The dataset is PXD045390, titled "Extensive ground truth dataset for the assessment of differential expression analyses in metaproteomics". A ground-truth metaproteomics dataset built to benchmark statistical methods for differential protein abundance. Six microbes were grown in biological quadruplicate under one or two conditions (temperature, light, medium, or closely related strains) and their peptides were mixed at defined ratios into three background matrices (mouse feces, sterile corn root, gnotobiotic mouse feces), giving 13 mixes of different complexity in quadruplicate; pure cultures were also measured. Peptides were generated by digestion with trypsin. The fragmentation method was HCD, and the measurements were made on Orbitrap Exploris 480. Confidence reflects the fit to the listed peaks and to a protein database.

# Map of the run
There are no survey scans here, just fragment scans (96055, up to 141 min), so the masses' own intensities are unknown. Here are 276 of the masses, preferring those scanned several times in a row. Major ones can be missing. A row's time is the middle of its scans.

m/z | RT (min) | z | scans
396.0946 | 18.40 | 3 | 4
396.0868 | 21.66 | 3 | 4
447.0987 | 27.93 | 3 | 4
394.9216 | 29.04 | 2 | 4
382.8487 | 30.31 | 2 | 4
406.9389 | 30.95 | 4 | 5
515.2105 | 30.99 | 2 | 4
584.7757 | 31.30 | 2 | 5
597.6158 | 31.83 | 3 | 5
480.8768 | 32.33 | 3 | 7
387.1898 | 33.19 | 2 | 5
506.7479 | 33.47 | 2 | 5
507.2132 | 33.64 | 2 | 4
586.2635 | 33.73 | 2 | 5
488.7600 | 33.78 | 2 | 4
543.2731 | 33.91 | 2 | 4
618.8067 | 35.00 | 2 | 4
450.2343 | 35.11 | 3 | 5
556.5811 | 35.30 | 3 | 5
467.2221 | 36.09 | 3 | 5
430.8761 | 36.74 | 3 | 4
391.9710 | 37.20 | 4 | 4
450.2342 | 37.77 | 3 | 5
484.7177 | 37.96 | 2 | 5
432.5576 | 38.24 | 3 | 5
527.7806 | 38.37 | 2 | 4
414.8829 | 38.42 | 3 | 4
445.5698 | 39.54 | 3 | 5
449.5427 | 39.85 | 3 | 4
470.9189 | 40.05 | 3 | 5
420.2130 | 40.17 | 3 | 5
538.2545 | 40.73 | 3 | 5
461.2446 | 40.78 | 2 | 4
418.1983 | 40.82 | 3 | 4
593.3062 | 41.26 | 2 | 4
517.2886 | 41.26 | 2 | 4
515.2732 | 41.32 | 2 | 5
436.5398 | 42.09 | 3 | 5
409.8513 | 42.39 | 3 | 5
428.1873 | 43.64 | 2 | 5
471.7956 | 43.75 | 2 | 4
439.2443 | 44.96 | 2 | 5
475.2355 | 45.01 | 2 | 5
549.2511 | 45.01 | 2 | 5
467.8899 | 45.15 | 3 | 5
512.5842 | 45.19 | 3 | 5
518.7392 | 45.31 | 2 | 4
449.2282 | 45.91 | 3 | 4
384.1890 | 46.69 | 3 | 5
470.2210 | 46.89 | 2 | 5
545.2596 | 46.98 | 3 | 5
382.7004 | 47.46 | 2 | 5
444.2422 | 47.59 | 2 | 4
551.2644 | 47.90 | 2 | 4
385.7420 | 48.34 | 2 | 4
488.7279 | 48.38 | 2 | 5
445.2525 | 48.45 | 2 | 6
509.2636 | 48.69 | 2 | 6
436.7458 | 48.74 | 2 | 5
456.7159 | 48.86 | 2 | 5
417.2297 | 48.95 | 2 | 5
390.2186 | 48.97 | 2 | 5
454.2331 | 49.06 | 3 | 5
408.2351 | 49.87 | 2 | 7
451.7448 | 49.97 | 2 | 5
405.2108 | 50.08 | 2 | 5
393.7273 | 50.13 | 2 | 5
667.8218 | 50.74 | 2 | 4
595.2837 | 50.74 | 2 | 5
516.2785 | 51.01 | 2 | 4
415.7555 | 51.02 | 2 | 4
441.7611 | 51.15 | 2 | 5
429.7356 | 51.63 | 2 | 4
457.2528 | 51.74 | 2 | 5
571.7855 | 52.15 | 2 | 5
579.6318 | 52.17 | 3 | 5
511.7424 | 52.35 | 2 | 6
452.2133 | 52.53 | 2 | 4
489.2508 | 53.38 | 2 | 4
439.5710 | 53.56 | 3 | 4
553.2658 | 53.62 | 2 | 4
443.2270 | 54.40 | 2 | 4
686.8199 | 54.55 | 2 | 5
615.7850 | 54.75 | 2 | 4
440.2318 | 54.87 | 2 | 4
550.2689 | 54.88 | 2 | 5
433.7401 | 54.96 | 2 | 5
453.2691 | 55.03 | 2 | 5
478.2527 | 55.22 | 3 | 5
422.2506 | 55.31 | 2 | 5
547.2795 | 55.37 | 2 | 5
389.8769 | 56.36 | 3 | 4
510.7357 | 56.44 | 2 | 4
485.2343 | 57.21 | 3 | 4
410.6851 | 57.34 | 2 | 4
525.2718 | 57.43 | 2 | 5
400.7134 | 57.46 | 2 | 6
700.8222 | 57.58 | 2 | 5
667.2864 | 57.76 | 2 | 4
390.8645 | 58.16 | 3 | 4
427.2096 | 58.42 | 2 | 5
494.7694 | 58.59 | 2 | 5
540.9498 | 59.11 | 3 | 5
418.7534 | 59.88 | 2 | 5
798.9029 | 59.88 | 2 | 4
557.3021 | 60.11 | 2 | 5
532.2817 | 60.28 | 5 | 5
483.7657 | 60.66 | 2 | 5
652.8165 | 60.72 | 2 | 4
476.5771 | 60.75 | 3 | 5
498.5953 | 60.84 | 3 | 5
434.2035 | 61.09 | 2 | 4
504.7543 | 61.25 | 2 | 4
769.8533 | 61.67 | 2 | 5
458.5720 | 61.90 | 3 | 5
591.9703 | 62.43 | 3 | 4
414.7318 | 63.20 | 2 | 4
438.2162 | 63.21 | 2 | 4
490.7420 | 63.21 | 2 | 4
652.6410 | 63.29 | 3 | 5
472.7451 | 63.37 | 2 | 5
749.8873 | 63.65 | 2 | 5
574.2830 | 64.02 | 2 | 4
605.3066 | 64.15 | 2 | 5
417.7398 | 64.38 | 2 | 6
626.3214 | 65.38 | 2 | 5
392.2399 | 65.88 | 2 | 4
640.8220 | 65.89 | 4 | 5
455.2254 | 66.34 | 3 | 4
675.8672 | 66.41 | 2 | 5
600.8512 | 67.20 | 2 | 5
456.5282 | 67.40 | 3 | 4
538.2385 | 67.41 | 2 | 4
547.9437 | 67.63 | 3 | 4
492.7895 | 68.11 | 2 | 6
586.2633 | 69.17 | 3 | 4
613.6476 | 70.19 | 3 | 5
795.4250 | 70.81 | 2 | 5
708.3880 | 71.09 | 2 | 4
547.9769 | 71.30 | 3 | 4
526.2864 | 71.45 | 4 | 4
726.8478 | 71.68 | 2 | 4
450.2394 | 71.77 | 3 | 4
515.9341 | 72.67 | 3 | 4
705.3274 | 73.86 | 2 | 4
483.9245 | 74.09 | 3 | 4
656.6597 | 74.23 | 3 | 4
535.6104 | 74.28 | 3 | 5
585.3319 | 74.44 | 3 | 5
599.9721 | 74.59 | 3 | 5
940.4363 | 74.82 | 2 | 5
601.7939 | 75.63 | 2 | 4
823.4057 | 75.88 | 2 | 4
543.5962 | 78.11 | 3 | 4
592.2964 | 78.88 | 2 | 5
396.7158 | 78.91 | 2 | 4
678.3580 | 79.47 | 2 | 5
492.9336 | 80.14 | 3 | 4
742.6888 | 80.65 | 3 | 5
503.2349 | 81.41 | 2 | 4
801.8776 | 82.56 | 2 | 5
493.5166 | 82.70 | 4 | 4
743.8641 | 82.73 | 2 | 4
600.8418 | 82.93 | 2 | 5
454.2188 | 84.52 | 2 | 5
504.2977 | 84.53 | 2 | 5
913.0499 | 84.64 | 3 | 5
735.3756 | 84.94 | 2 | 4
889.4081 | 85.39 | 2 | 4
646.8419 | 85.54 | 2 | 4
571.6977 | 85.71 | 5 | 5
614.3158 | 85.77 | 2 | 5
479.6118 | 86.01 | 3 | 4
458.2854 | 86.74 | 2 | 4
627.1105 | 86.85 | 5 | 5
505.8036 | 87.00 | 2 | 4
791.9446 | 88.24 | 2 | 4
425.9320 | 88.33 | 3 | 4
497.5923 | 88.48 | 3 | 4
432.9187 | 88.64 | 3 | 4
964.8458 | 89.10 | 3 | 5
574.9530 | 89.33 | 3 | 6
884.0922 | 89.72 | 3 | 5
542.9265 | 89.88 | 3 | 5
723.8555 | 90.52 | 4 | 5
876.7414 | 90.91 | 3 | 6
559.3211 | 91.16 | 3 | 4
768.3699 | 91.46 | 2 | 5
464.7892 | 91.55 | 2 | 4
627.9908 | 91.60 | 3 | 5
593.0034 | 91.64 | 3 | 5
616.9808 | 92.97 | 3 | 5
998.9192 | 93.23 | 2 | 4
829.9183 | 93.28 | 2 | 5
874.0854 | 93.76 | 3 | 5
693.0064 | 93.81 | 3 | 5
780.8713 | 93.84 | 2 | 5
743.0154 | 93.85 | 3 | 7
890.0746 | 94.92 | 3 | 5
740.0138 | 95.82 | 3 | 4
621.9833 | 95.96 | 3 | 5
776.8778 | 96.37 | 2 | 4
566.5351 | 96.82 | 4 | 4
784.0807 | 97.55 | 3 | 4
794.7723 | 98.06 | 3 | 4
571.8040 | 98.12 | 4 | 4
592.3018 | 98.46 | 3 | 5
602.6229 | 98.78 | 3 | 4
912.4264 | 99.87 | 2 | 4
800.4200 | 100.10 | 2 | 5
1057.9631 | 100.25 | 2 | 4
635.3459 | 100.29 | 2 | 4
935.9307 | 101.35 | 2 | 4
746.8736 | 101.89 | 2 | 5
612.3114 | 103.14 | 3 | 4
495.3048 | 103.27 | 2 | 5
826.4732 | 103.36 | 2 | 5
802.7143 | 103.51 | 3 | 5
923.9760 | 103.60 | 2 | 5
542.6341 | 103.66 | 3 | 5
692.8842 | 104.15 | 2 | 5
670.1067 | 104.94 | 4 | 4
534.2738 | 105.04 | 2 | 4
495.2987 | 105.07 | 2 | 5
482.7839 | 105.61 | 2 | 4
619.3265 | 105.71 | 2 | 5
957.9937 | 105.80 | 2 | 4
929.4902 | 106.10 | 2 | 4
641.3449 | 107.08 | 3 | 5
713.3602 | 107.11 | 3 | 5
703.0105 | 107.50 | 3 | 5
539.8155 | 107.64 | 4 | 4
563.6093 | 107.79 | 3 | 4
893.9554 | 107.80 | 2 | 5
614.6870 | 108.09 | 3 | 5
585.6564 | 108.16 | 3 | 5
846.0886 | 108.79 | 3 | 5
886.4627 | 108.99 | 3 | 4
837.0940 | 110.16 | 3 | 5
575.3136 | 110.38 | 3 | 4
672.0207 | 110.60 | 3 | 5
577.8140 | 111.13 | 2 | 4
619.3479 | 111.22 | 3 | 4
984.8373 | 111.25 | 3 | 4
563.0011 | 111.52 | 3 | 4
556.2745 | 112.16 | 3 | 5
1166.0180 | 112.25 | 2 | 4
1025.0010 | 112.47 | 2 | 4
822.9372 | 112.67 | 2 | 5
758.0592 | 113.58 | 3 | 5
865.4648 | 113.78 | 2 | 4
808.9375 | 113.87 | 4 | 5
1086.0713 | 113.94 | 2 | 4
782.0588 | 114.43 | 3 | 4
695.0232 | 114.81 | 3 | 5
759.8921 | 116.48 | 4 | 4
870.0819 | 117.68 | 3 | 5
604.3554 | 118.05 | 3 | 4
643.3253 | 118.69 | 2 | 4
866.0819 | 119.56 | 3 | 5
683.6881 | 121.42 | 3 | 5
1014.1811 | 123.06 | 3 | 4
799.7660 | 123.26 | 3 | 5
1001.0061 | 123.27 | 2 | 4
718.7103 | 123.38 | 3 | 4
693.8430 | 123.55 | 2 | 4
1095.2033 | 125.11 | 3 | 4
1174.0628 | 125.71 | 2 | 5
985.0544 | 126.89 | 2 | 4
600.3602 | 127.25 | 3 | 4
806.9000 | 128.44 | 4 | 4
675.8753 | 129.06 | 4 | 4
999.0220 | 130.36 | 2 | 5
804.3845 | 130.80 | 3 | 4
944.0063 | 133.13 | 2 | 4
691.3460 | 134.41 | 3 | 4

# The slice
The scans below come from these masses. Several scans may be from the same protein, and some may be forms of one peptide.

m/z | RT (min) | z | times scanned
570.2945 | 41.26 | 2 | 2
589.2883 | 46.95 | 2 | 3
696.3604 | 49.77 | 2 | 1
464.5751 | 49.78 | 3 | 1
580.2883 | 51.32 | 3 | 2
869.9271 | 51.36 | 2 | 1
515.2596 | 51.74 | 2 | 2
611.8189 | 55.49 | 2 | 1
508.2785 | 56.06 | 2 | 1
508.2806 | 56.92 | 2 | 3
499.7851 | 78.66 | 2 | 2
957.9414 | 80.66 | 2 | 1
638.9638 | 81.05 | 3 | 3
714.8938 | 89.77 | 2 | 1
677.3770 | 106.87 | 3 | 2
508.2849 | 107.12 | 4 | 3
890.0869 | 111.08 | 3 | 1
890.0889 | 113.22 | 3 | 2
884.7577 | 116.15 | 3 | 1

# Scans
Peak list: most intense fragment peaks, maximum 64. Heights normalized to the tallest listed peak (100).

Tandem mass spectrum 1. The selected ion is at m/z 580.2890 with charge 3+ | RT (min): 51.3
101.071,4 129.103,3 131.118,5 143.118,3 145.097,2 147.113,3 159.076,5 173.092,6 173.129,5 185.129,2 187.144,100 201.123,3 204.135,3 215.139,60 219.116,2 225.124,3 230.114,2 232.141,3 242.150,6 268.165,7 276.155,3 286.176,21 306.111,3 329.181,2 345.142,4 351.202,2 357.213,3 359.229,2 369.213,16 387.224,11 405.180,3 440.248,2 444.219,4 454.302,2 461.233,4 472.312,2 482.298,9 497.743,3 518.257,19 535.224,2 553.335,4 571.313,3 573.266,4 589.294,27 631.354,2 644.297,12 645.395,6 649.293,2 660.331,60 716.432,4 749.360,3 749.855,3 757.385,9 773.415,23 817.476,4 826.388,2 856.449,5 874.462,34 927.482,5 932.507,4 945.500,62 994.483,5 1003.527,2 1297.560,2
Matched peaks: {"y_4": 535.224, "y_6 +YK": 826.388, "y_8 +PA": 994.483, "y_8++": 497.743, "y_11 +STD": 1297.560, "y_11++": 649.293, "y_13++ +SI": 749.360, "b_2 +IQ": 242.150, "b_3 +S": 329.181, "y_6-NH3++": 405.180, "b_2-NH3": 225.124, "immonium Q": 101.071, "y_13++ M+1": 749.855}
Proposed peptide: IQSISTDPAYKAEC[+57.0215]R - 0.90
Protein: Peptidase (RL0157, Q1MN06, Rhizobium johnstonii)
Further peaks fit a co-eluting peptide: TLATIAAGGQEK, charge 2, m/z 580.32; its peaks: y_1 147.113, b_2 215.139, y_2 276.155, b_3 286.176, b_4 387.224, y_4 461.233, y_5 518.257, y_6 589.294, y_7 660.331, y_8 773.415, y_9 874.462, y_10 945.500

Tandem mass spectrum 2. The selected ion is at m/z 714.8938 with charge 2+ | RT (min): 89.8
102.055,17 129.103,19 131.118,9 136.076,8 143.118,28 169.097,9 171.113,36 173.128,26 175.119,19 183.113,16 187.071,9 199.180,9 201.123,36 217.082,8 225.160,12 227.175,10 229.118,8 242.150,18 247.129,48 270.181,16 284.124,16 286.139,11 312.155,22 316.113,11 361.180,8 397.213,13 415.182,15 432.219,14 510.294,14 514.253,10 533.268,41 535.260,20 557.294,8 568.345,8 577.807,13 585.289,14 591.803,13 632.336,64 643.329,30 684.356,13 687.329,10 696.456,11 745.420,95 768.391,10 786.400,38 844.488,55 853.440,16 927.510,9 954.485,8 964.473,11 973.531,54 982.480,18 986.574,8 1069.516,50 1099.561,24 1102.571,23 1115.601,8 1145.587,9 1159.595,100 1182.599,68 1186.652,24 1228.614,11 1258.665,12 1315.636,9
Matched peaks: {"y_1 +R": 175.119, "y_3 +AD": 361.180, "y_4 +A": 432.219, "y_5 +T": 533.268, "y_6 +V": 632.336, "y_7 +I": 745.420, "y_8 +V": 844.488, "y_9 +E": 973.531, "y_10 +E": 1102.571, "y_11 +G": 1159.595, "y_12 +V": 1258.665, "b_2 +GL": 171.113, "b_3 +V": 270.181, "b_6 +GEE": 585.289, "b_7 +V": 684.356, "a_2": 143.118, "a_6": 557.294, "internal VT-CO": 173.128, "internal VT-H2O": 183.113, "internal GE": 187.071, "internal VT": 201.123, "internal EV": 229.118, "internal VGE": 286.139, "internal GEE": 316.113, "internal VGEE": 415.182, "immonium E": 102.055}
Proposed peptide: GLVGEEVIVTAADR - 0.90
Protein: Peptidase (RL0157, Q1MN06, Rhizobium johnstonii)

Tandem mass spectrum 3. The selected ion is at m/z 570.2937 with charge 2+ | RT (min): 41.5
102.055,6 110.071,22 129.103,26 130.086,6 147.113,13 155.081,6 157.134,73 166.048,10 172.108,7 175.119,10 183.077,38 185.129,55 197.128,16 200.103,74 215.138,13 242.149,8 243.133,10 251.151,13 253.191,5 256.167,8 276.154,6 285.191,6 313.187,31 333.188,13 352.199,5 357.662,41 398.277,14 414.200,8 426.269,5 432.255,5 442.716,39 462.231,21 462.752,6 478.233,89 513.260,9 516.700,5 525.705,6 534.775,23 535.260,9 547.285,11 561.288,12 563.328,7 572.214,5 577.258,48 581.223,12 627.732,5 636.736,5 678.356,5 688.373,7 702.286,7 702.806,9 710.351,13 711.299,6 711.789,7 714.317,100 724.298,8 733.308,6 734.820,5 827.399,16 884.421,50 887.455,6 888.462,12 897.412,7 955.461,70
Matched peaks: {"y_1 +R": 175.119, "y_3 +TG": 333.188, "y_4 +E": 462.231, "y_5 +D": 577.258, "y_6 +H": 714.317, "y_6++": 357.662, "y_7 +L": 827.399, "y_7++": 414.200, "y_8 +G": 884.421, "y_8++": 442.716, "y_9 +A": 955.461, "y_9++": 478.233, "y_10++ +L": 534.775, "b_2 +AL": 185.129, "b_3 +A": 256.167, "b_4 +G": 313.187, "b_5 +L": 426.269, "b_6 +H": 563.328, "b_7 +D": 678.356, "a_2": 157.134, "a_4": 285.191, "a_5": 398.277, "precursor-H2O++": 561.288, "internal LAG": 242.149, "internal LH": 251.151, "immonium E": 102.055, "immonium H": 110.071}
Proposed peptide: ALAGLHDETGR - 0.99
Protein: Peptidase (RL0157, Q1MN06, Rhizobium johnstonii)

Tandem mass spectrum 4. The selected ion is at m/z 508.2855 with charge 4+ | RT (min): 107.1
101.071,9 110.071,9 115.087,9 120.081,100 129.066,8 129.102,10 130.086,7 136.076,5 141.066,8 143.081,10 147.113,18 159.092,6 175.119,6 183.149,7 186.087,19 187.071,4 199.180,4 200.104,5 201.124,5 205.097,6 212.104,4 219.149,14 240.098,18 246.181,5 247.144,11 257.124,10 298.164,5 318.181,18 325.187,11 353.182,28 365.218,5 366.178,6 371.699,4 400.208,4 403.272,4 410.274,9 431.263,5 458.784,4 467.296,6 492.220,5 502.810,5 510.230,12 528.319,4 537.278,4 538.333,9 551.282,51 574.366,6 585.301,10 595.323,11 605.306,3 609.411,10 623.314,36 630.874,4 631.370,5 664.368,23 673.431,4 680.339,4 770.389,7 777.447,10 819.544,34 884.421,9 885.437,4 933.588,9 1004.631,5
Matched peaks: {"y_1 +K": 147.113, "y_2 +V": 246.181, "y_5 +HIL": 609.411, "y_7 +PI": 819.544, "y_7++": 410.274, "y_8 +N": 933.588, "y_8++": 467.296, "y_9 +A": 1004.631, "y_9++": 502.810, "y_10++ +A": 538.333, "y_13++ +GGA": 630.874, "b_3 +DLH": 366.178, "b_5 +SG": 510.230, "b_6 +L": 623.314, "b_7 +F": 770.389, "b_9 +GG": 884.421, "y_1-H2O": 129.102, "y_1-NH3": 130.086, "y_8-NH3++": 458.784, "b_5-H2O": 492.220, "b_6-H2O": 605.306, "a_2": 201.124, "a_6": 595.323, "internal GA-CO": 101.071, "internal AA-CO": 115.087, "internal GA": 129.066, "internal AA": 143.081, "internal AN": 186.087, "internal GAA": 200.104, "internal FG": 205.097, "internal NP": 212.104, "internal AAN": 257.124, "internal GLF": 318.181, "internal NPI": 325.187, "immonium H": 110.071, "immonium F": 120.081, "y_13++ M+1": 631.370}
Proposed peptide: DLHSGLFGGAAANPIHILVK - 0.99
Protein: Peptidase (RL0157, Q1MN06, Rhizobium johnstonii)

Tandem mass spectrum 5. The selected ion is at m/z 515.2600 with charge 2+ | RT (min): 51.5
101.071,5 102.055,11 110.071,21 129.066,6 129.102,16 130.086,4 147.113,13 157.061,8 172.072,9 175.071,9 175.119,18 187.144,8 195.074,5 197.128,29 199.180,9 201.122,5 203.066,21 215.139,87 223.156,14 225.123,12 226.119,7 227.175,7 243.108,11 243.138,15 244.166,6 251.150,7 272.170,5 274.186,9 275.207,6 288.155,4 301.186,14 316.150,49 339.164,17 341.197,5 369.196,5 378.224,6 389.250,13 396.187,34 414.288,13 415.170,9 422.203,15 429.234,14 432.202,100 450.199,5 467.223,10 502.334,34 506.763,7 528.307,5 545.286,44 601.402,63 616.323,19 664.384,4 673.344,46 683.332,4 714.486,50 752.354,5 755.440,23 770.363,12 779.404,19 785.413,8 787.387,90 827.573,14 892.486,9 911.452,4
Matched peaks: {"y_1 +R": 175.119, "y_3 +PC[+57.0215]": 432.202, "y_4 +L": 545.286, "y_5 +A": 616.323, "y_6 +G": 673.344, "y_7 +N": 787.387, "y_7-NH3": 770.363, "b_2-H2O": 225.123, "b_3-H2O": 339.164, "b_4-H2O": 396.187, "b_5-H2O": 467.223, "a_1": 102.055, "a_2": 215.139, "internal GA-CO": 101.071, "internal GA": 129.066, "internal NG": 172.072, "internal NGA": 243.108}
Proposed peptide: EINGALPC[+57.0215]R - 0.99
Protein: Peptidase (RL0157, Q1MN06, Rhizobium johnstonii)

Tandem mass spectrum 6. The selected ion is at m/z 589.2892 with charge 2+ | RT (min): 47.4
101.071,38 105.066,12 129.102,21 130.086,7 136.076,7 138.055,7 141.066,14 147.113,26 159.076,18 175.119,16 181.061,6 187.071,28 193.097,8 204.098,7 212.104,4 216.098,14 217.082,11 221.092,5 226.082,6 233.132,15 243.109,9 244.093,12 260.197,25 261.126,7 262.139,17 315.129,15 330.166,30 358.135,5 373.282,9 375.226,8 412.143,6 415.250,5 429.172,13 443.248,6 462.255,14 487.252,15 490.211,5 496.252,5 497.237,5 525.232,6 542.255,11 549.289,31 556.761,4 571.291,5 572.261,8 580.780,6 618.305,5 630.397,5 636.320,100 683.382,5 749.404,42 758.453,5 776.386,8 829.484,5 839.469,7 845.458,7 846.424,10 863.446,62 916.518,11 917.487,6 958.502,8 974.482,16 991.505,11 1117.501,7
Matched peaks: {"y_1 +K": 147.113, "y_2 +D": 262.139, "y_3 +L": 375.226, "y_4 +S": 462.255, "y_5 +S": 549.289, "y_6 +S": 636.320, "y_7 +L": 749.404, "y_8 +N": 863.446, "y_9 +Q": 991.505, "y_9++": 496.252, "b_2 +AD": 187.071, "b_3 +Q": 315.129, "b_4 +N": 429.172, "b_5 +L": 542.255, "y_1-H2O": 129.102, "y_1-NH3": 130.086, "y_6-H2O": 618.305, "y_8-NH3": 846.424, "y_9-NH3": 974.482, "y_9-H2O++": 487.252, "b_4-NH3": 412.143, "b_5-NH3": 525.232, "a_2": 159.076, "precursor-NH3++": 580.780, "internal DQ-CO": 216.098, "internal QN": 243.109, "internal DQ": 244.093, "internal DQN": 358.135, "immonium Q": 101.071}
Proposed peptide: ADQNLSSSLDK - 0.99
Protein: Peptidase (RL0157, Q1MN06, Rhizobium johnstonii)

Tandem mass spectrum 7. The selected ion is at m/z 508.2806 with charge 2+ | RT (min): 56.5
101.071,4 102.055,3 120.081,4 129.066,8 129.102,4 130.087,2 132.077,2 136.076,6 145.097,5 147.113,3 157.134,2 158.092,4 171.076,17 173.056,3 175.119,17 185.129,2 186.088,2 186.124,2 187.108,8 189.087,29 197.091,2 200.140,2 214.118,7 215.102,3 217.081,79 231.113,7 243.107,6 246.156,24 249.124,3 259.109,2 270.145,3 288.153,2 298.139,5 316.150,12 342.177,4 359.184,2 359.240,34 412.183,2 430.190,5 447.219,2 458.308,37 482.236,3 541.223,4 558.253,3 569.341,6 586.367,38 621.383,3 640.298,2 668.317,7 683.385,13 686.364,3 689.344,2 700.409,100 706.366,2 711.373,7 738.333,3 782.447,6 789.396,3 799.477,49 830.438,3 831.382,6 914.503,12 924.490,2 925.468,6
Matched peaks: {"y_1 +R": 175.119, "y_2 +A": 246.156, "y_3 +L": 359.240, "y_4 +V": 458.308, "y_5 +Q": 586.367, "y_6 +N": 700.409, "y_7 +V": 799.477, "y_8 +D": 914.503, "b_2 +TD": 217.081, "b_3 +V": 316.150, "b_4 +N": 430.190, "b_5 +Q": 558.253, "y_1-NH3": 158.092, "y_5-NH3": 569.341, "y_6-NH3": 683.385, "y_7-NH3": 782.447, "b_3-H2O": 298.139, "b_4-H2O": 412.183, "b_5-NH3": 541.223, "b_6-NH3": 640.298, "a_2": 189.087, "a_3": 288.153, "internal LA-CO": 157.134, "internal LA": 185.129, "internal VN-CO": 186.124, "internal DV-CO": 187.108, "internal VN": 214.118, "internal DV": 215.102, "internal NQ": 243.107, "internal VNQ": 342.177, "immonium Q": 101.071}
Proposed peptide: TDVNQVLAR - 0.99
Protein: Peptidase (RL0157, Q1MN06, Rhizobium johnstonii)

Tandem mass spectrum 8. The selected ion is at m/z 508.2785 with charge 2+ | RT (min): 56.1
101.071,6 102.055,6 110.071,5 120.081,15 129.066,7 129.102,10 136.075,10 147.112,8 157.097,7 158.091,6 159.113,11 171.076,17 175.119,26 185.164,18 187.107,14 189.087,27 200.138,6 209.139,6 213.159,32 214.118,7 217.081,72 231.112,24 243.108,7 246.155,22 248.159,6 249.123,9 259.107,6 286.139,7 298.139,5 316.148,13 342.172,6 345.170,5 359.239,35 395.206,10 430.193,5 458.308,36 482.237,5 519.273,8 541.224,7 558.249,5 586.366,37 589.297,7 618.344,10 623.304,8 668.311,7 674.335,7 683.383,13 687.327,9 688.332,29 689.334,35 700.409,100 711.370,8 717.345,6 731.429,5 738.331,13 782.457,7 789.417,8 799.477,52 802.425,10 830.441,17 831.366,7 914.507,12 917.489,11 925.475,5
The same precursor as scan 7 and at about the same time. The peaks in common include scan 7's y_1, y_2, y_3, y_4, y_5, y_6, y_7 and y_8.
Matched peaks: {"y_1 +R": 175.119, "y_2 +A": 246.155, "y_3 +L": 359.239, "y_4 +V": 458.308, "y_5 +Q": 586.366, "y_6 +N": 700.409, "y_7 +V": 799.477, "y_8 +D": 914.507, "b_2 +TD": 217.081, "b_3 +V": 316.148, "b_4 +N": 430.193, "b_5 +Q": 558.249, "y_1-NH3": 158.091, "y_6-NH3": 683.383, "y_7-NH3": 782.457, "b_3-H2O": 298.139, "b_5-NH3": 541.224, "a_2": 189.087, "internal VL-CO": 185.164, "internal VL": 213.159, "internal VN": 214.118, "internal NQ": 243.108, "immonium Q": 101.071}
Proposed peptide: TDVNQVLAR - 0.99
Protein: Peptidase (RL0157, Q1MN06, Rhizobium johnstonii)

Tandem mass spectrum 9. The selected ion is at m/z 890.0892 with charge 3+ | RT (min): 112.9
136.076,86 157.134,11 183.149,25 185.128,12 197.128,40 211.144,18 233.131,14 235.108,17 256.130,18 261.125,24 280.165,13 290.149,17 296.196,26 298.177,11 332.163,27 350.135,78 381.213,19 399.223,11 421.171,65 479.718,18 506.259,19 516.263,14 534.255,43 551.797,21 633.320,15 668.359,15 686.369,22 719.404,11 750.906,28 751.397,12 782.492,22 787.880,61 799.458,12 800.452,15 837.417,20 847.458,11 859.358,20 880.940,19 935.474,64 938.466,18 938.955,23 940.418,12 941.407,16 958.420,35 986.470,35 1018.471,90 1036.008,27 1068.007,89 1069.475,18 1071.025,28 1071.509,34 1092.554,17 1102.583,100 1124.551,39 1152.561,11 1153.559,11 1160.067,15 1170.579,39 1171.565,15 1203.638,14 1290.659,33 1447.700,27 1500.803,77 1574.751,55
Matched peaks: {"y_8": 782.492, "y_16++": 880.940, "y_17++ +D": 938.466, "y_18++ +C[+57.0215]": 1018.471, "y_19++ +V": 1068.007, "y_20++ +L": 1124.551, "y_21++ +A": 1160.067, "b_3 +ADY": 350.135, "b_4 +A": 421.171, "b_5 +L": 534.255, "b_6 +V": 633.320, "y_18-CH4SO++": 986.470, "y_19-CH4SO++": 1036.008, "y_20-CH4SO++": 1092.554, "a_5": 506.259, "immonium Y": 136.076}
Proposed peptide: ADYALVC[+57.0215]DTGM[+15.9949]WDRDTPAIAAALR - 0.90
Protein: Peptidase (RL0157, Q1MN06, Rhizobium johnstonii)
Further peaks fit a co-eluting peptide: QFAGDEPNVIVPISTPSAQAVVSSTR, charge 3, m/z 890.80; its peaks: y_7 719.404, y_8 847.458, b_8 859.358, b_10 1071.509, y_11 1102.583, b_11 1170.579, y_12 1203.638, y_13 1290.659, y_15 1500.803

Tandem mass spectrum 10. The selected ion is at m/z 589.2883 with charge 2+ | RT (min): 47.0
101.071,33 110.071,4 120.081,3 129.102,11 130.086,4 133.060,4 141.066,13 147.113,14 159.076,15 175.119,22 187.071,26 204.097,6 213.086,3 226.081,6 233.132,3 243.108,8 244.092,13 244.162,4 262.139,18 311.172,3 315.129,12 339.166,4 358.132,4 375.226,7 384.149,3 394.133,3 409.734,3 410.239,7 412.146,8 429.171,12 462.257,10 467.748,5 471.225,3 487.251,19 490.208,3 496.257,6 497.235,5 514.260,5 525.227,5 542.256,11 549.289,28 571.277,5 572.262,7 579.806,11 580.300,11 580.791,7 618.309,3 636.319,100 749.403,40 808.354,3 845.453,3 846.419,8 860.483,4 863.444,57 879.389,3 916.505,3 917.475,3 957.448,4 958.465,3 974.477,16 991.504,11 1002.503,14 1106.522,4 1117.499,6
The same precursor as scan 6 and at about the same time. The peaks in common include that scan's y_3, y_4, y_5, y_6, y_7, y_8, y_9 and y_9++.
Matched peaks: {"y_1 +K": 147.113, "y_2 +D": 262.139, "y_3 +L": 375.226, "y_4 +S": 462.257, "y_5 +S": 549.289, "y_6 +S": 636.319, "y_7 +L": 749.403, "y_8 +N": 863.444, "y_9 +Q": 991.504, "y_9++": 496.257, "y_10 +D": 1106.522, "b_2 +AD": 187.071, "b_3 +Q": 315.129, "b_4 +N": 429.171, "b_5 +L": 542.256, "y_1-H2O": 129.102, "y_1-NH3": 130.086, "y_6-H2O": 618.309, "y_8-NH3": 846.419, "y_9-NH3": 974.477, "y_9-H2O++": 487.251, "b_4-NH3": 412.146, "b_5-NH3": 525.227, "a_2": 159.076, "a_5": 514.260, "internal QN": 243.108, "internal DQ": 244.092, "immonium Q": 101.071}
Proposed peptide: ADQNLSSSLDK - 0.99
Protein: Peptidase (RL0157, Q1MN06, Rhizobium johnstonii)

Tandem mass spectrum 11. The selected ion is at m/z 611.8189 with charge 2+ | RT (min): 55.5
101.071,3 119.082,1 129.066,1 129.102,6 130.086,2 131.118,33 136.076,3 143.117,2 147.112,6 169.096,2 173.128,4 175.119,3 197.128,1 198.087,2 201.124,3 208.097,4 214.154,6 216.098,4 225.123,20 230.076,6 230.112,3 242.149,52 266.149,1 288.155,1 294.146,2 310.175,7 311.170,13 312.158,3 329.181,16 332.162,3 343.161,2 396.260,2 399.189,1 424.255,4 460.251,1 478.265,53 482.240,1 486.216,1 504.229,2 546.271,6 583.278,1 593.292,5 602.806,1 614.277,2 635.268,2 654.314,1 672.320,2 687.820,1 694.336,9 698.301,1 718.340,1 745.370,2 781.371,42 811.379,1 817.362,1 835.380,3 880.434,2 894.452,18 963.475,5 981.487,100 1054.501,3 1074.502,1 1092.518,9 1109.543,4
Relative to scan 1, this peptide measures about 516.22 Da lighter. Recurring here: that scan's b_2 and b_3. Moved by the same mass: scan 1's y_6 to 310.175 (y_2 here), y_8 to 478.265 (y_4 here).
Matched peaks: {"y_1 +K": 147.112, "y_2 +Y": 310.175, "y_4 +PA": 478.265, "y_5 +D": 593.292, "y_6 +T": 694.336, "y_7 +S": 781.371, "y_8 +I": 894.452, "y_9 +S": 981.487, "y_10 +Q": 1109.543, "b_2 +IQ": 242.149, "b_3 +S": 329.181, "b_7": 745.370, "y_1-H2O": 129.102, "y_1-NH3": 130.086, "y_9-H2O": 963.475, "y_9-H2O++": 482.240, "y_10-NH3": 1092.518, "y_10-H2O++": 546.271, "b_2-NH3": 225.123, "b_3-H2O": 311.170, "b_3-NH3": 312.158, "b_4-H2O": 424.255, "a_2": 214.154, "internal PA": 169.096, "internal SI-CO": 173.128, "internal QS-H2O": 198.087, "internal SI": 201.124, "internal QS": 216.098, "internal SIS": 288.155, "internal PAY": 332.162, "immonium Q": 101.071, "immonium Y": 136.076}
Proposed peptide: IQSISTDPAYK - 0.99
Protein: Peptidase (RL0157, Q1MN06, Rhizobium johnstonii)

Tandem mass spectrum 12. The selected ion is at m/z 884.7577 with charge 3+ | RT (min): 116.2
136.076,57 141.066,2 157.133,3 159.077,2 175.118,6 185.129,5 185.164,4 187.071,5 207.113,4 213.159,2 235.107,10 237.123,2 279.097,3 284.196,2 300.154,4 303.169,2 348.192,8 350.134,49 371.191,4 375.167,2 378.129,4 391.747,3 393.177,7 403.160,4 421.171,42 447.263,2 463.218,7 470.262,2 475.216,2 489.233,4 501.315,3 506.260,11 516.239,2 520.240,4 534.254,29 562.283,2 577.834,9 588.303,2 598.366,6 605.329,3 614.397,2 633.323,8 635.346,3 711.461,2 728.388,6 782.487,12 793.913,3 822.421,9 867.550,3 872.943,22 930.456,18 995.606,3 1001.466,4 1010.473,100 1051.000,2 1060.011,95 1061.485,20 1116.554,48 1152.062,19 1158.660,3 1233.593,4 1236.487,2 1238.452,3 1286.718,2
Relative to scan 9, this peptide measures about 15.99 Da lighter. Shared peaks include that scan's b_3, b_4, b_5, b_6 and y_8. Moved by the same mass, divided by the ion's charge: that scan's y_16++ to 872.943, y_17++ to 930.456, y_18++ to 1010.473, y_19++ to 1060.011, y_20++ to 1116.554.
Matched peaks: {"y_1 +R": 175.118, "y_5": 501.315, "y_6 +I": 614.397, "y_8 +PA": 782.487, "y_8++": 391.747, "y_11++ +RDT": 577.834, "y_12++ +D": 635.346, "y_13++ +W": 728.388, "y_14++ +M": 793.913, "y_15++ +G": 822.421, "y_16++ +T": 872.943, "y_17++ +D": 930.456, "y_18++ +C[+57.0215]": 1010.473, "y_19++ +V": 1060.011, "y_20++ +L": 1116.554, "y_21++ +A": 1152.062, "y_22++ +Y": 1233.593, "b_2 +AD": 187.071, "b_3 +Y": 350.134, "b_4 +A": 421.171, "b_5 +L": 534.254, "b_6 +V": 633.323, "y_18-H2O++": 1001.466, "y_19-H2O++": 1051.000, "b_4-H2O": 403.160, "a_2": 159.077, "a_4": 393.177, "a_5": 506.260, "a_6": 605.329, "internal AL-CO": 157.133, "internal AL": 185.129, "internal LV-CO": 185.164, "internal YA-CO": 207.113, "internal LV": 213.159, "internal YA": 235.107, "internal DY": 279.097, "internal ALV": 284.196, "internal YAL": 348.192, "internal YALV": 447.263, "internal DYAL": 463.218, "immonium Y": 136.076}
Proposed peptide: ADYALVC[+57.0215]DTGMWDRDTPAIAAALR - 0.99
Protein: Peptidase (RL0157, Q1MN06, Rhizobium johnstonii)

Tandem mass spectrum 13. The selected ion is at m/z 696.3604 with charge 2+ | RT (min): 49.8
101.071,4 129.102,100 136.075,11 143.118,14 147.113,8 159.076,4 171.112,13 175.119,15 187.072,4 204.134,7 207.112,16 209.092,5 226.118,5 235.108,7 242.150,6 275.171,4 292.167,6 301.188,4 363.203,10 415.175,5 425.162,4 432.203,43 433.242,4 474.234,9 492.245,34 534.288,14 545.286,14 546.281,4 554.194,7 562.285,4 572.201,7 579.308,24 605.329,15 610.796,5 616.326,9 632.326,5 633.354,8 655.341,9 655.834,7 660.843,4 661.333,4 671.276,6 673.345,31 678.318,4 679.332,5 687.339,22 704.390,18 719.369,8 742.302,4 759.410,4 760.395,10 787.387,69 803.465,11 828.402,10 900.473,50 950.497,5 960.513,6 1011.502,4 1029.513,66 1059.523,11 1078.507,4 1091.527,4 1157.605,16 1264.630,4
Relative to scan 5, this peptide measures about 362.20 Da heavier. Shared peaks include that scan's y_1, y_3, y_4, y_5, y_6 and y_7.
Matched peaks: {"y_1 +R": 175.119, "y_3 +PC[+57.0215]": 432.203, "y_4 +L": 545.286, "y_5 +A": 616.326, "y_6 +G": 673.345, "y_7 +N": 787.387, "y_8 +I": 900.473, "y_9 +E": 1029.513, "y_10 +K": 1157.605, "y_10++": 579.308, "y_11++ +Y": 660.843, "b_2 +AY": 235.108, "b_3 +K": 363.203, "b_4 +E": 492.245, "b_5 +I": 605.329, "b_6 +N": 719.369, "b_9 +GAL": 960.513, "y_3-NH3": 415.175, "y_9-H2O": 1011.502, "b_4-H2O": 474.234, "a_2": 207.112, "internal GAL": 242.150, "internal YK": 292.167, "immonium Y": 136.075}
Proposed peptide: AYKEINGALPC[+57.0215]R - 0.99
Protein: Peptidase (RL0157, Q1MN06, Rhizobium johnstonii)
Further peaks fit a co-eluting peptide: QPDTM[+15.9949]VAVTGTAGK, charge 2, m/z 696.35; its peaks: y_1 147.113, y_2 204.134, b_2 226.118, y_3 275.171, y_5 433.242, y_6 534.288, y_7 633.354, y_8 704.390, y_9 803.465, y_10 950.497

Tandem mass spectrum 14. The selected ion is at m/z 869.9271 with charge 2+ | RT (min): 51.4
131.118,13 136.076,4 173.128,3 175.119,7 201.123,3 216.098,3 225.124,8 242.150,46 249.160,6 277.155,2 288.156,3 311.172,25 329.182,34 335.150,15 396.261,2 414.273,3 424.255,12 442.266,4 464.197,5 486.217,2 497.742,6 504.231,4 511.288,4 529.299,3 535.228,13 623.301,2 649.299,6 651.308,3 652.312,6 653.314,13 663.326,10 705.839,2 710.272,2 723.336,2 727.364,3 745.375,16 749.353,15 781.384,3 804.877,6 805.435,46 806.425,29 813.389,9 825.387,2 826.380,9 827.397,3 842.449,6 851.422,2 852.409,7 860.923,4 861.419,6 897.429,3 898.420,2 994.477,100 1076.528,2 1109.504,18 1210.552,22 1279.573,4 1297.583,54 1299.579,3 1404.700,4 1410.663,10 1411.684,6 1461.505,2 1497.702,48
The same neutral mass as scan 1, at another charge and at about the same time. Recurring here: scan 1's b_3, y_4, y_6, y_8, y_8++, y_11, y_11++ and y_13++.
Matched peaks: {"y_1 +R": 175.119, "y_2 +C[+57.0215]": 335.150, "y_3 +E": 464.197, "y_4 +A": 535.228, "y_5 +K": 663.326, "y_6 +Y": 826.380, "y_7 +A": 897.429, "y_8 +P": 994.477, "y_8++": 497.742, "y_9 +D": 1109.504, "y_10 +T": 1210.552, "y_11 +S": 1297.583, "y_11++": 649.299, "y_12 +I": 1410.663, "y_12++": 705.839, "y_13 +S": 1497.702, "y_13++": 749.353, "y_14++ +Q": 813.389, "b_2 +IQ": 242.150, "b_3 +S": 329.182, "b_4 +I": 442.266, "b_5 +S": 529.299, "b_7 +TD": 745.375, "b_10 +PAY": 1076.528, "b_13 +KAE": 1404.700, "y_11-H2O": 1279.573, "y_14-NH3++": 804.877, "b_2-NH3": 225.124, "b_3-H2O": 311.172, "b_4-H2O": 424.255, "b_5-H2O": 511.288, "b_7-H2O": 727.364, "a_4": 414.273, "precursor-H2O++": 860.923, "precursor-NH3++": 861.419, "internal SI-CO": 173.128, "internal SI": 201.123, "internal QS": 216.098, "internal SIS": 288.156, "immonium Y": 136.076}
Proposed peptide: IQSISTDPAYKAEC[+57.0215]R - 0.99
Protein: Peptidase (RL0157, Q1MN06, Rhizobium johnstonii)

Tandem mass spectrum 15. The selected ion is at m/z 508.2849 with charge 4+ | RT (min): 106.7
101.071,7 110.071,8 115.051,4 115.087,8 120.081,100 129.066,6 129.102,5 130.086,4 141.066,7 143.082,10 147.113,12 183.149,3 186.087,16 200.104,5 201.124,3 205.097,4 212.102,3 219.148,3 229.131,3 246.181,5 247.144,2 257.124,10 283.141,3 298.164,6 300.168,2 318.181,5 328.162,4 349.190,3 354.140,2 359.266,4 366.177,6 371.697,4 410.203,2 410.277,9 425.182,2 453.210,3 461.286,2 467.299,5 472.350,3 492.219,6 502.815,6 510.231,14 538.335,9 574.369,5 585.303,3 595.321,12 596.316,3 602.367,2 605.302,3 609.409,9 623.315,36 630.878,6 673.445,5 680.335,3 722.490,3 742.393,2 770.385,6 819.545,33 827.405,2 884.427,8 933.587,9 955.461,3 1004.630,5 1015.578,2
Same precursor as scan 4 and at about the same time. Recurring here: that scan's y_7, y_7++, y_8, y_8++, y_9, y_9++, y_10++ and y_13++.
Matched peaks: {"y_1 +K": 147.113, "y_2 +V": 246.181, "y_3 +L": 359.266, "y_4 +I": 472.350, "y_5 +H": 609.409, "y_6 +I": 722.490, "y_7 +P": 819.545, "y_7++": 410.277, "y_8 +N": 933.587, "y_8++": 467.299, "y_9 +A": 1004.630, "y_9++": 502.815, "y_10++ +A": 538.335, "y_12++ +GA": 602.367, "y_13++ +G": 630.878, "b_3 +DLH": 366.177, "b_4 +S": 453.210, "b_5 +G": 510.231, "b_6 +L": 623.315, "b_7 +F": 770.385, "b_8 +G": 827.405, "b_9 +G": 884.427, "b_10 +A": 955.461, "y_1-H2O": 129.102, "y_1-NH3": 130.086, "b_5-H2O": 492.219, "b_6-H2O": 605.302, "a_2": 201.124, "a_6": 595.321, "a_7": 742.393, "internal GA-CO": 101.071, "internal GG": 115.051, "internal AA-CO": 115.087, "internal GA": 129.066, "internal AA": 143.082, "internal AN": 186.087, "internal GAA": 200.104, "internal FG": 205.097, "internal NP": 212.102, "internal AAN": 257.124, "internal ANP": 283.141, "internal GLF": 318.181, "internal AAAN": 328.162, "internal PIHI": 461.286, "internal PIHIL": 574.369, "immonium H": 110.071, "immonium F": 120.081}
Proposed peptide: DLHSGLFGGAAANPIHILVK - 0.99
Protein: Peptidase (RL0157, Q1MN06, Rhizobium johnstonii)

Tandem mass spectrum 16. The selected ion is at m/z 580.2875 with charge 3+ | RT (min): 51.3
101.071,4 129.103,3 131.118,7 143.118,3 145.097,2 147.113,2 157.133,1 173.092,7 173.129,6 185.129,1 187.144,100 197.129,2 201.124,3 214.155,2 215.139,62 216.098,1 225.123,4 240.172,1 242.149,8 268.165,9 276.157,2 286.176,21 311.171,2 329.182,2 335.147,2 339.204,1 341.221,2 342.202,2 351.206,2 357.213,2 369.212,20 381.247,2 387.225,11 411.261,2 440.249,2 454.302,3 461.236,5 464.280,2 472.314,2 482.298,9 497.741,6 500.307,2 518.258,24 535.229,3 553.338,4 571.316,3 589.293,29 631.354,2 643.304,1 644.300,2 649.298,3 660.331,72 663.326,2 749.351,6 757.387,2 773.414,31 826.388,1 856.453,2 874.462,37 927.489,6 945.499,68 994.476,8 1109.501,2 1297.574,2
The same neutral mass as scan 14, at another charge and at about the same time. Recurring here: scan 14's y_5, y_6, y_8, y_8++, y_9, y_11, y_11++ and y_13++.
Matched peaks: {"y_2 +C[+57.0215]R": 335.147, "y_4 +AE": 535.229, "y_5 +K": 663.326, "y_6 +Y": 826.388, "y_8 +PA": 994.476, "y_8++": 497.741, "y_9 +D": 1109.501, "y_11 +ST": 1297.574, "y_11++": 649.298, "y_13++ +SI": 749.351, "b_2 +IQ": 242.149, "b_3 +S": 329.182, "b_2-NH3": 225.123, "b_3-H2O": 311.171, "a_2": 214.155, "immonium Q": 101.071}
Proposed peptide: IQSISTDPAYKAEC[+57.0215]R - 0.90
Protein: Peptidase (RL0157, Q1MN06, Rhizobium johnstonii)
Further peaks fit a co-eluting peptide: TLATIAAGGQEK, charge 2, m/z 580.32; its peaks: y_1 147.113, b_2 215.139, y_2 276.157, b_3 286.176, b_4 387.225, y_4 461.236, b_5 500.307, y_5 518.258, y_6 589.293, y_7 660.331, y_8 773.414, y_9 874.462, y_10 945.499

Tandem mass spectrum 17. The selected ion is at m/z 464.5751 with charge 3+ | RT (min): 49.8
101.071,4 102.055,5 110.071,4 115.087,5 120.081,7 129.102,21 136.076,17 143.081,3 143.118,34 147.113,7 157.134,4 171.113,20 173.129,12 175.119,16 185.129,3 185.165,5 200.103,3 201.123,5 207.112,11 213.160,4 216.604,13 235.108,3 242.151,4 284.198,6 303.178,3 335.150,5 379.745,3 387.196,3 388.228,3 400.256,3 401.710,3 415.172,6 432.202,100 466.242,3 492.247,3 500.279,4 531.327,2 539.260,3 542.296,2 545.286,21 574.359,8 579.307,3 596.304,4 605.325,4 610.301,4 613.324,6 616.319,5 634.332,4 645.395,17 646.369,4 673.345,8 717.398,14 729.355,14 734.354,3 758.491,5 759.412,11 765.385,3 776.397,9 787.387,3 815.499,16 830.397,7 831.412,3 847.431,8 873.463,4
Same neutral mass as scan 13, in a different charge state and at about the same time. The peaks in common include scan 13's b_5, y_1, y_3, y_4, y_5, y_6, y_7 and y_10++.
Matched peaks: {"y_1 +R": 175.119, "y_2 +C[+57.0215]": 335.150, "y_3 +P": 432.202, "y_3++": 216.604, "y_4 +L": 545.286, "y_5 +A": 616.319, "y_6 +G": 673.345, "y_7 +N": 787.387, "y_10++ +KEI": 579.307, "b_2 +AY": 235.108, "b_4 +KE": 492.247, "b_5 +I": 605.325, "b_7 +NG": 776.397, "b_8 +A": 847.431, "y_3-NH3": 415.172, "b_8-NH3": 830.397, "a_2": 207.112, "internal AL-CO": 157.134, "internal AL": 185.129, "internal GAL": 242.151, "immonium E": 102.055, "immonium Y": 136.076}
Proposed peptide: AYKEINGALPC[+57.0215]R - 0.99
Protein: Peptidase (RL0157, Q1MN06, Rhizobium johnstonii)
Further peaks fit a co-eluting peptide: LGLAADLKK, charge 2, m/z 464.79; its peaks: y_1 147.113, b_2 171.113, b_3 284.198, y_5 574.359, y_6 645.395, y_8 815.499

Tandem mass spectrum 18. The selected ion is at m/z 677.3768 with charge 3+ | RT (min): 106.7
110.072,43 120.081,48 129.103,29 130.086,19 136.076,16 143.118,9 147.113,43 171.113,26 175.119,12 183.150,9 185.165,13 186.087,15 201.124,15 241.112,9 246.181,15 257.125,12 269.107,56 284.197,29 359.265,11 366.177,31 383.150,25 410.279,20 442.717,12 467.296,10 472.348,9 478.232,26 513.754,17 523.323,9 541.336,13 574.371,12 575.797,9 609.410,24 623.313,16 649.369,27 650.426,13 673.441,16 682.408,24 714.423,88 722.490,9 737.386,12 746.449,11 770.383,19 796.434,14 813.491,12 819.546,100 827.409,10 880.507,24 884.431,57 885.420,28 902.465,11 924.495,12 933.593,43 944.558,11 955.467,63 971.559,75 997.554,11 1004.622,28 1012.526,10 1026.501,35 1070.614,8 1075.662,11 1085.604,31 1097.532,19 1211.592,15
Same neutral mass as scan 15, at another charge and at about the same time. The peaks in common include scan 15's y_4, y_5, y_6, y_7, y_7++, y_8, y_8++ and y_9.
Matched peaks: {"y_1 +K": 147.113, "y_2 +V": 246.181, "y_3 +L": 359.265, "y_4 +I": 472.348, "y_5 +H": 609.410, "y_6 +I": 722.490, "y_7 +P": 819.546, "y_7++": 410.279, "y_8 +N": 933.593, "y_8++": 467.296, "y_9 +A": 1004.622, "y_10 +A": 1075.662, "b_3 +DLH": 366.177, "b_6 +SGL": 623.313, "b_7 +F": 770.383, "b_8 +G": 827.409, "b_9 +G": 884.431, "b_9++": 442.717, "b_10 +A": 955.467, "b_10++": 478.232, "b_11 +A": 1026.501, "b_11++": 513.754, "b_12 +A": 1097.532, "b_13 +N": 1211.592, "y_1-H2O": 129.103, "y_1-NH3": 130.086, "a_2": 201.124, "internal AN": 186.087, "internal AAN": 257.125, "internal PIHIL": 574.371, "internal PIHILV": 673.441, "immonium H": 110.072, "immonium F": 120.081}
Proposed peptide: DLHSGLFGGAAANPIHILVK - 0.99
Protein: Peptidase (RL0157, Q1MN06, Rhizobium johnstonii)
Further peaks fit a co-eluting peptide: AVLVSAVPPLM[+15.9949]LK, charge 2, m/z 677.41; its peaks: b_2 171.113, b_3 284.197, b_6 541.336, y_6 714.423, y_7 813.491, y_9 971.559

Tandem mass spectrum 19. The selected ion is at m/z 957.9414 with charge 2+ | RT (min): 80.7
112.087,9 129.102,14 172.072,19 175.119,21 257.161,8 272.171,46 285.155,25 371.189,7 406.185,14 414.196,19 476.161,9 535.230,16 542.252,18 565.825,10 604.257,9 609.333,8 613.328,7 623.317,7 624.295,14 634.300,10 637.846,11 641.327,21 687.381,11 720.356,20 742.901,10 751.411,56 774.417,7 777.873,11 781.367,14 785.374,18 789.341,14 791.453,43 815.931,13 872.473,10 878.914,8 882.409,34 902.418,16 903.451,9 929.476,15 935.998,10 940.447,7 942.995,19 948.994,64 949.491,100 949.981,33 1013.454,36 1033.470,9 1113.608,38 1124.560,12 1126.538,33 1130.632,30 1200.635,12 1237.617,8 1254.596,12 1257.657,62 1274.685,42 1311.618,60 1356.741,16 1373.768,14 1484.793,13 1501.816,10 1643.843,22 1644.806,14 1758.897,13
Matched peaks: {"y_1 +R": 175.119, "y_3 +AC[+57.0215]": 406.185, "y_4 +E": 535.230, "y_5 +V": 634.300, "y_6 +F": 781.367, "y_7 +T": 882.409, "y_8 +M": 1013.454, "y_9 +L": 1126.538, "y_10 +Q": 1254.596, "y_11 +G": 1311.618, "y_12++ +K": 720.356, "y_13++ +D": 777.873, "b_5": 476.161, "b_6 +K": 604.257, "b_8 +GQ": 789.341, "b_9 +L": 902.418, "b_10 +M": 1033.470, "immonium R-NH3": 112.087}
Proposed peptide: GTSDDKGQLMTFVEAC[+57.0215]R - 0.99
Protein: Peptidase (RL0157, Q1MN06, Rhizobium johnstonii)
Further peaks fit a co-eluting peptide: GNIEQVGSPLELYSRPR, charge 2, m/z 958.01; its peaks: b_2 172.072, y_2 272.171, b_3 285.155, b_4 414.196, b_6 641.327, b_8 785.374, y_6 791.453, b_11 1124.560, y_9 1130.632, y_11 1274.685, y_13 1501.816, b_15 1643.843

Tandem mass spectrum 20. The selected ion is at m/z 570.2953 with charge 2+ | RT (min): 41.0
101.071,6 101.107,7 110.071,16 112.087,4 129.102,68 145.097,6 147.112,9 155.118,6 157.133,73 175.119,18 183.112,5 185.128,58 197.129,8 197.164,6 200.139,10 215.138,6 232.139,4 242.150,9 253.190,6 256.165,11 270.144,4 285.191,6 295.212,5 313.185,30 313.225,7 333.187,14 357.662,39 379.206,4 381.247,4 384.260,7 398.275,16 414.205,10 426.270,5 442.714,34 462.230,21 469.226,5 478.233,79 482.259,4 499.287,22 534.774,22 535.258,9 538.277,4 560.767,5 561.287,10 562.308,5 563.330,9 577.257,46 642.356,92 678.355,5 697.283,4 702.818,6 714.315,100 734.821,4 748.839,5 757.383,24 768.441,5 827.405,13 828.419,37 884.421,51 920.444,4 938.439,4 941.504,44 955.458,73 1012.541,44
Same precursor as scan 3 and at about the same time. Shared peaks include scan 3's y_6++, y_7, y_7++, y_8, y_8++, y_9, y_9++ and y_10++.
Matched peaks: {"y_1 +R": 175.119, "y_2 +G": 232.139, "y_3 +T": 333.187, "y_4 +E": 462.230, "y_5 +D": 577.257, "y_6 +H": 714.315, "y_6++": 357.662, "y_7 +L": 827.405, "y_7++": 414.205, "y_8 +G": 884.421, "y_8++": 442.714, "y_9 +A": 955.458, "y_9++": 478.233, "y_10++ +L": 534.774, "b_2 +AL": 185.128, "b_3 +A": 256.165, "b_4 +G": 313.185, "b_5 +L": 426.270, "b_6 +H": 563.330, "b_7 +D": 678.355, "y_6-NH3": 697.283, "y_9-NH3": 938.439, "y_9-H2O++": 469.226, "a_2": 157.133, "a_4": 285.191, "a_5": 398.275, "precursor-H2O++": 561.287, "internal LAG": 242.150, "internal AGLH": 379.206, "immonium H": 110.071, "immonium R-NH3": 112.087}
Proposed peptide: ALAGLHDETGR - 0.99
Protein: Peptidase (RL0157, Q1MN06, Rhizobium johnstonii)
Further peaks fit a co-eluting peptide: KALADPAVAER, charge 2, m/z 570.82; its peaks: b_2 200.139, b_3 313.225, b_4 384.260, b_5 499.287, y_6 642.356, y_7 757.383, y_8 828.419, y_9 941.504, y_10 1012.541

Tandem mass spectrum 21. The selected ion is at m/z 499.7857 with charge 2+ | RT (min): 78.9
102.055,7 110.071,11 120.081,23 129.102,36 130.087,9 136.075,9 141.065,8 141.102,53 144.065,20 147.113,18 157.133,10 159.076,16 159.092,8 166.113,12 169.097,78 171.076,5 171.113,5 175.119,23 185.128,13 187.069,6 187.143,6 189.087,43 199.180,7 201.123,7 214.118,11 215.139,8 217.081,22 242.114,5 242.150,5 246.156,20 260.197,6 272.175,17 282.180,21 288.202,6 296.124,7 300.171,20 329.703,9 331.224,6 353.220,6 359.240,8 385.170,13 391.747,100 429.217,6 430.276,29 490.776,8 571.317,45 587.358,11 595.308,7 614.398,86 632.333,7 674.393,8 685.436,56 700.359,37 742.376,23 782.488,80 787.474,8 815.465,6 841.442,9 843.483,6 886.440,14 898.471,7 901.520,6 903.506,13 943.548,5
Relative to scan 12, the neutral mass is about 1653.69 Da lighter. Shared peaks include that scan's y_1, y_6, y_8 and y_8++.
Matched peaks: {"y_1 +R": 175.119, "y_2 +L": 288.202, "y_3 +A": 359.240, "y_4 +A": 430.276, "y_6 +IA": 614.398, "y_7 +A": 685.436, "y_8 +P": 782.488, "y_8++": 391.747, "b_2 +DT": 217.081, "b_4 +PA": 385.170, "b_3-H2O": 296.124, "a_2": 189.087, "precursor-H2O++": 490.776, "internal PA-CO": 141.102, "internal AI-CO": 157.133, "internal PA": 169.097, "internal AI": 185.128, "internal AAA": 214.118, "internal PAI": 282.180, "internal PAIA": 353.220}
Proposed peptide: DTPAIAAALR - 0.99
Protein: Peptidase (RL0157, Q1MN06, Rhizobium johnstonii)
Further peaks fit a co-eluting peptide: TGVFDGYIK, charge 2, m/z 500.26; its peaks: y_1 147.113, b_2 159.076, y_2 260.197, y_5 595.308, y_6 742.376, y_7 841.442, y_8 898.471

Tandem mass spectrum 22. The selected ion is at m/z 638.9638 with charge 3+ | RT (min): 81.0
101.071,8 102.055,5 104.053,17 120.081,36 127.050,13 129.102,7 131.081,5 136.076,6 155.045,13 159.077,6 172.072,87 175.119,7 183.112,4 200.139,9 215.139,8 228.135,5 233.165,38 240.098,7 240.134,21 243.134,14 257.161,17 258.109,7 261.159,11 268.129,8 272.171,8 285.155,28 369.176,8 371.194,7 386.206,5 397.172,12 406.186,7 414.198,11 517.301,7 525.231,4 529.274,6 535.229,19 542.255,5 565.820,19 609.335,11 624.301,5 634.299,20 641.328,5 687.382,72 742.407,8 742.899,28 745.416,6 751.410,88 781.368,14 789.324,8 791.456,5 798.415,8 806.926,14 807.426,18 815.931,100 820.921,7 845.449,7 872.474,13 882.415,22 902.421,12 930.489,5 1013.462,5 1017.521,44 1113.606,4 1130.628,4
The same neutral mass as scan 19, in a different charge state and at about the same time. Shared peaks include scan 19's b_9, y_1, y_3, y_4, y_5, y_6, y_7 and y_8.
Matched peaks: {"y_1 +R": 175.119, "y_3 +AC[+57.0215]": 406.186, "y_4 +E": 535.229, "y_5 +V": 634.299, "y_6 +F": 781.368, "y_7 +T": 882.415, "y_8 +M": 1013.462, "b_2 +GT": 159.077, "b_9": 902.421, "a_2": 131.081, "immonium Q": 101.071, "immonium E": 102.055, "immonium M": 104.053, "immonium F": 120.081}
Proposed peptide: GTSDDKGQLMTFVEAC[+57.0215]R - 0.99
Protein: Peptidase (RL0157, Q1MN06, Rhizobium johnstonii)
Further peaks fit a co-eluting peptide: GNIEQVGSPLELYSRPR, charge 3, m/z 639.01; its peaks: b_2 172.072, y_2 272.171, b_3 285.155, b_4 414.198, b_5 542.255, b_6 641.328, y_6 791.456, y_9 1130.628

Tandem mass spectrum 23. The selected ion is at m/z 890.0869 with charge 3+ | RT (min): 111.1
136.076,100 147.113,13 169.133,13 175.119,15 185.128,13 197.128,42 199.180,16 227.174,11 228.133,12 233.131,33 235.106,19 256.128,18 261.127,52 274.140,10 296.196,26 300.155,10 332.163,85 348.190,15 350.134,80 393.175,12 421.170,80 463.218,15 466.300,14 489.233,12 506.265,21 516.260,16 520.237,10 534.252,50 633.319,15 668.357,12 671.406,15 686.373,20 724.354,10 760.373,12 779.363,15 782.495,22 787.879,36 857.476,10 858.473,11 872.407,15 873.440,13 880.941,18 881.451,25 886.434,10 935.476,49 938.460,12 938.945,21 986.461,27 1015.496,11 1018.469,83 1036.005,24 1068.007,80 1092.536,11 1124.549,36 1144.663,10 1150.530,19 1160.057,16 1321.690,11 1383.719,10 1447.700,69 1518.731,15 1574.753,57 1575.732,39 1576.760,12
The same precursor as scan 9, but 2 min earlier. Recurring here: that scan's b_6, y_8, y_16++, y_17++, y_18++, y_19++, y_20++ and y_21++.
Matched peaks: {"y_1 +R": 175.119, "y_8": 782.495, "y_16++": 880.941, "y_17++ +D": 938.460, "y_18++ +C[+57.0215]": 1018.469, "y_19++ +V": 1068.007, "y_20++ +L": 1124.549, "y_21++ +A": 1160.057, "b_3 +ADY": 350.134, "b_4 +A": 421.170, "b_5 +L": 534.252, "b_6 +V": 633.319, "y_19-CH4SO++": 1036.005, "a_4": 393.175, "internal YAL": 348.190, "internal DYAL": 463.218, "immonium Y": 136.076}
Proposed peptide: ADYALVC[+57.0215]DTGM[+15.9949]WDRDTPAIAAALR - 0.90
Protein: Peptidase (RL0157, Q1MN06, Rhizobium johnstonii)

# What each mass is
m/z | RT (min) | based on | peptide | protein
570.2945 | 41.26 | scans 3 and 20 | ALAGLHDETGR | Peptidase (Q1MN06)
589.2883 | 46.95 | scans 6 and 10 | ADQNLSSSLDK | Peptidase (Q1MN06)
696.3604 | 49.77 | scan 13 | AYKEINGALPC[+57.0215]R | Peptidase (Q1MN06)
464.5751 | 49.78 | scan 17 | AYKEINGALPC[+57.0215]R | Peptidase (Q1MN06)
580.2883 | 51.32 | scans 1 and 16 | IQSISTDPAYKAEC[+57.0215]R | Peptidase (Q1MN06)
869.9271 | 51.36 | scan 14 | IQSISTDPAYKAEC[+57.0215]R | Peptidase (Q1MN06)
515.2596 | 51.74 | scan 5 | EINGALPC[+57.0215]R | Peptidase (Q1MN06)
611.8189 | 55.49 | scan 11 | IQSISTDPAYK | Peptidase (Q1MN06)
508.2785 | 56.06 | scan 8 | TDVNQVLAR | Peptidase (Q1MN06)
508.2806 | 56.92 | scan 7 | TDVNQVLAR | Peptidase (Q1MN06)
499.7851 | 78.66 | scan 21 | DTPAIAAALR | Peptidase (Q1MN06)
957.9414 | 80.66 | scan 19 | GTSDDKGQLMTFVEAC[+57.0215]R | Peptidase (Q1MN06)
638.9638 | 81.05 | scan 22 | GTSDDKGQLMTFVEAC[+57.0215]R | Peptidase (Q1MN06)
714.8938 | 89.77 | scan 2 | GLVGEEVIVTAADR | Peptidase (Q1MN06)
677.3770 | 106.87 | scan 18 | DLHSGLFGGAAANPIHILVK | Peptidase (Q1MN06)
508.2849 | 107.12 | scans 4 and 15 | DLHSGLFGGAAANPIHILVK | Peptidase (Q1MN06)
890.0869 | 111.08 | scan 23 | ADYALVC[+57.0215]DTGM[+15.9949]WDRDTPAIAAALR | Peptidase (Q1MN06)
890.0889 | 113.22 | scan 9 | ADYALVC[+57.0215]DTGM[+15.9949]WDRDTPAIAAALR | Peptidase (Q1MN06)
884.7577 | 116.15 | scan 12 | ADYALVC[+57.0215]DTGMWDRDTPAIAAALR | Peptidase (Q1MN06)

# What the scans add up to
- Scans 1, 2, 3, 4, 5, 6, 7, 8, 9, 10, 11, 12, 13, 14, 15, 16, 17, 18, 19, 20, 21, 22 and 23: 12 peptides of Peptidase (RL0157, Q1MN06, Rhizobium johnstonii). These scans cover residues 25-44, 51-65, 147-175 and 204-272 of its 485 residues.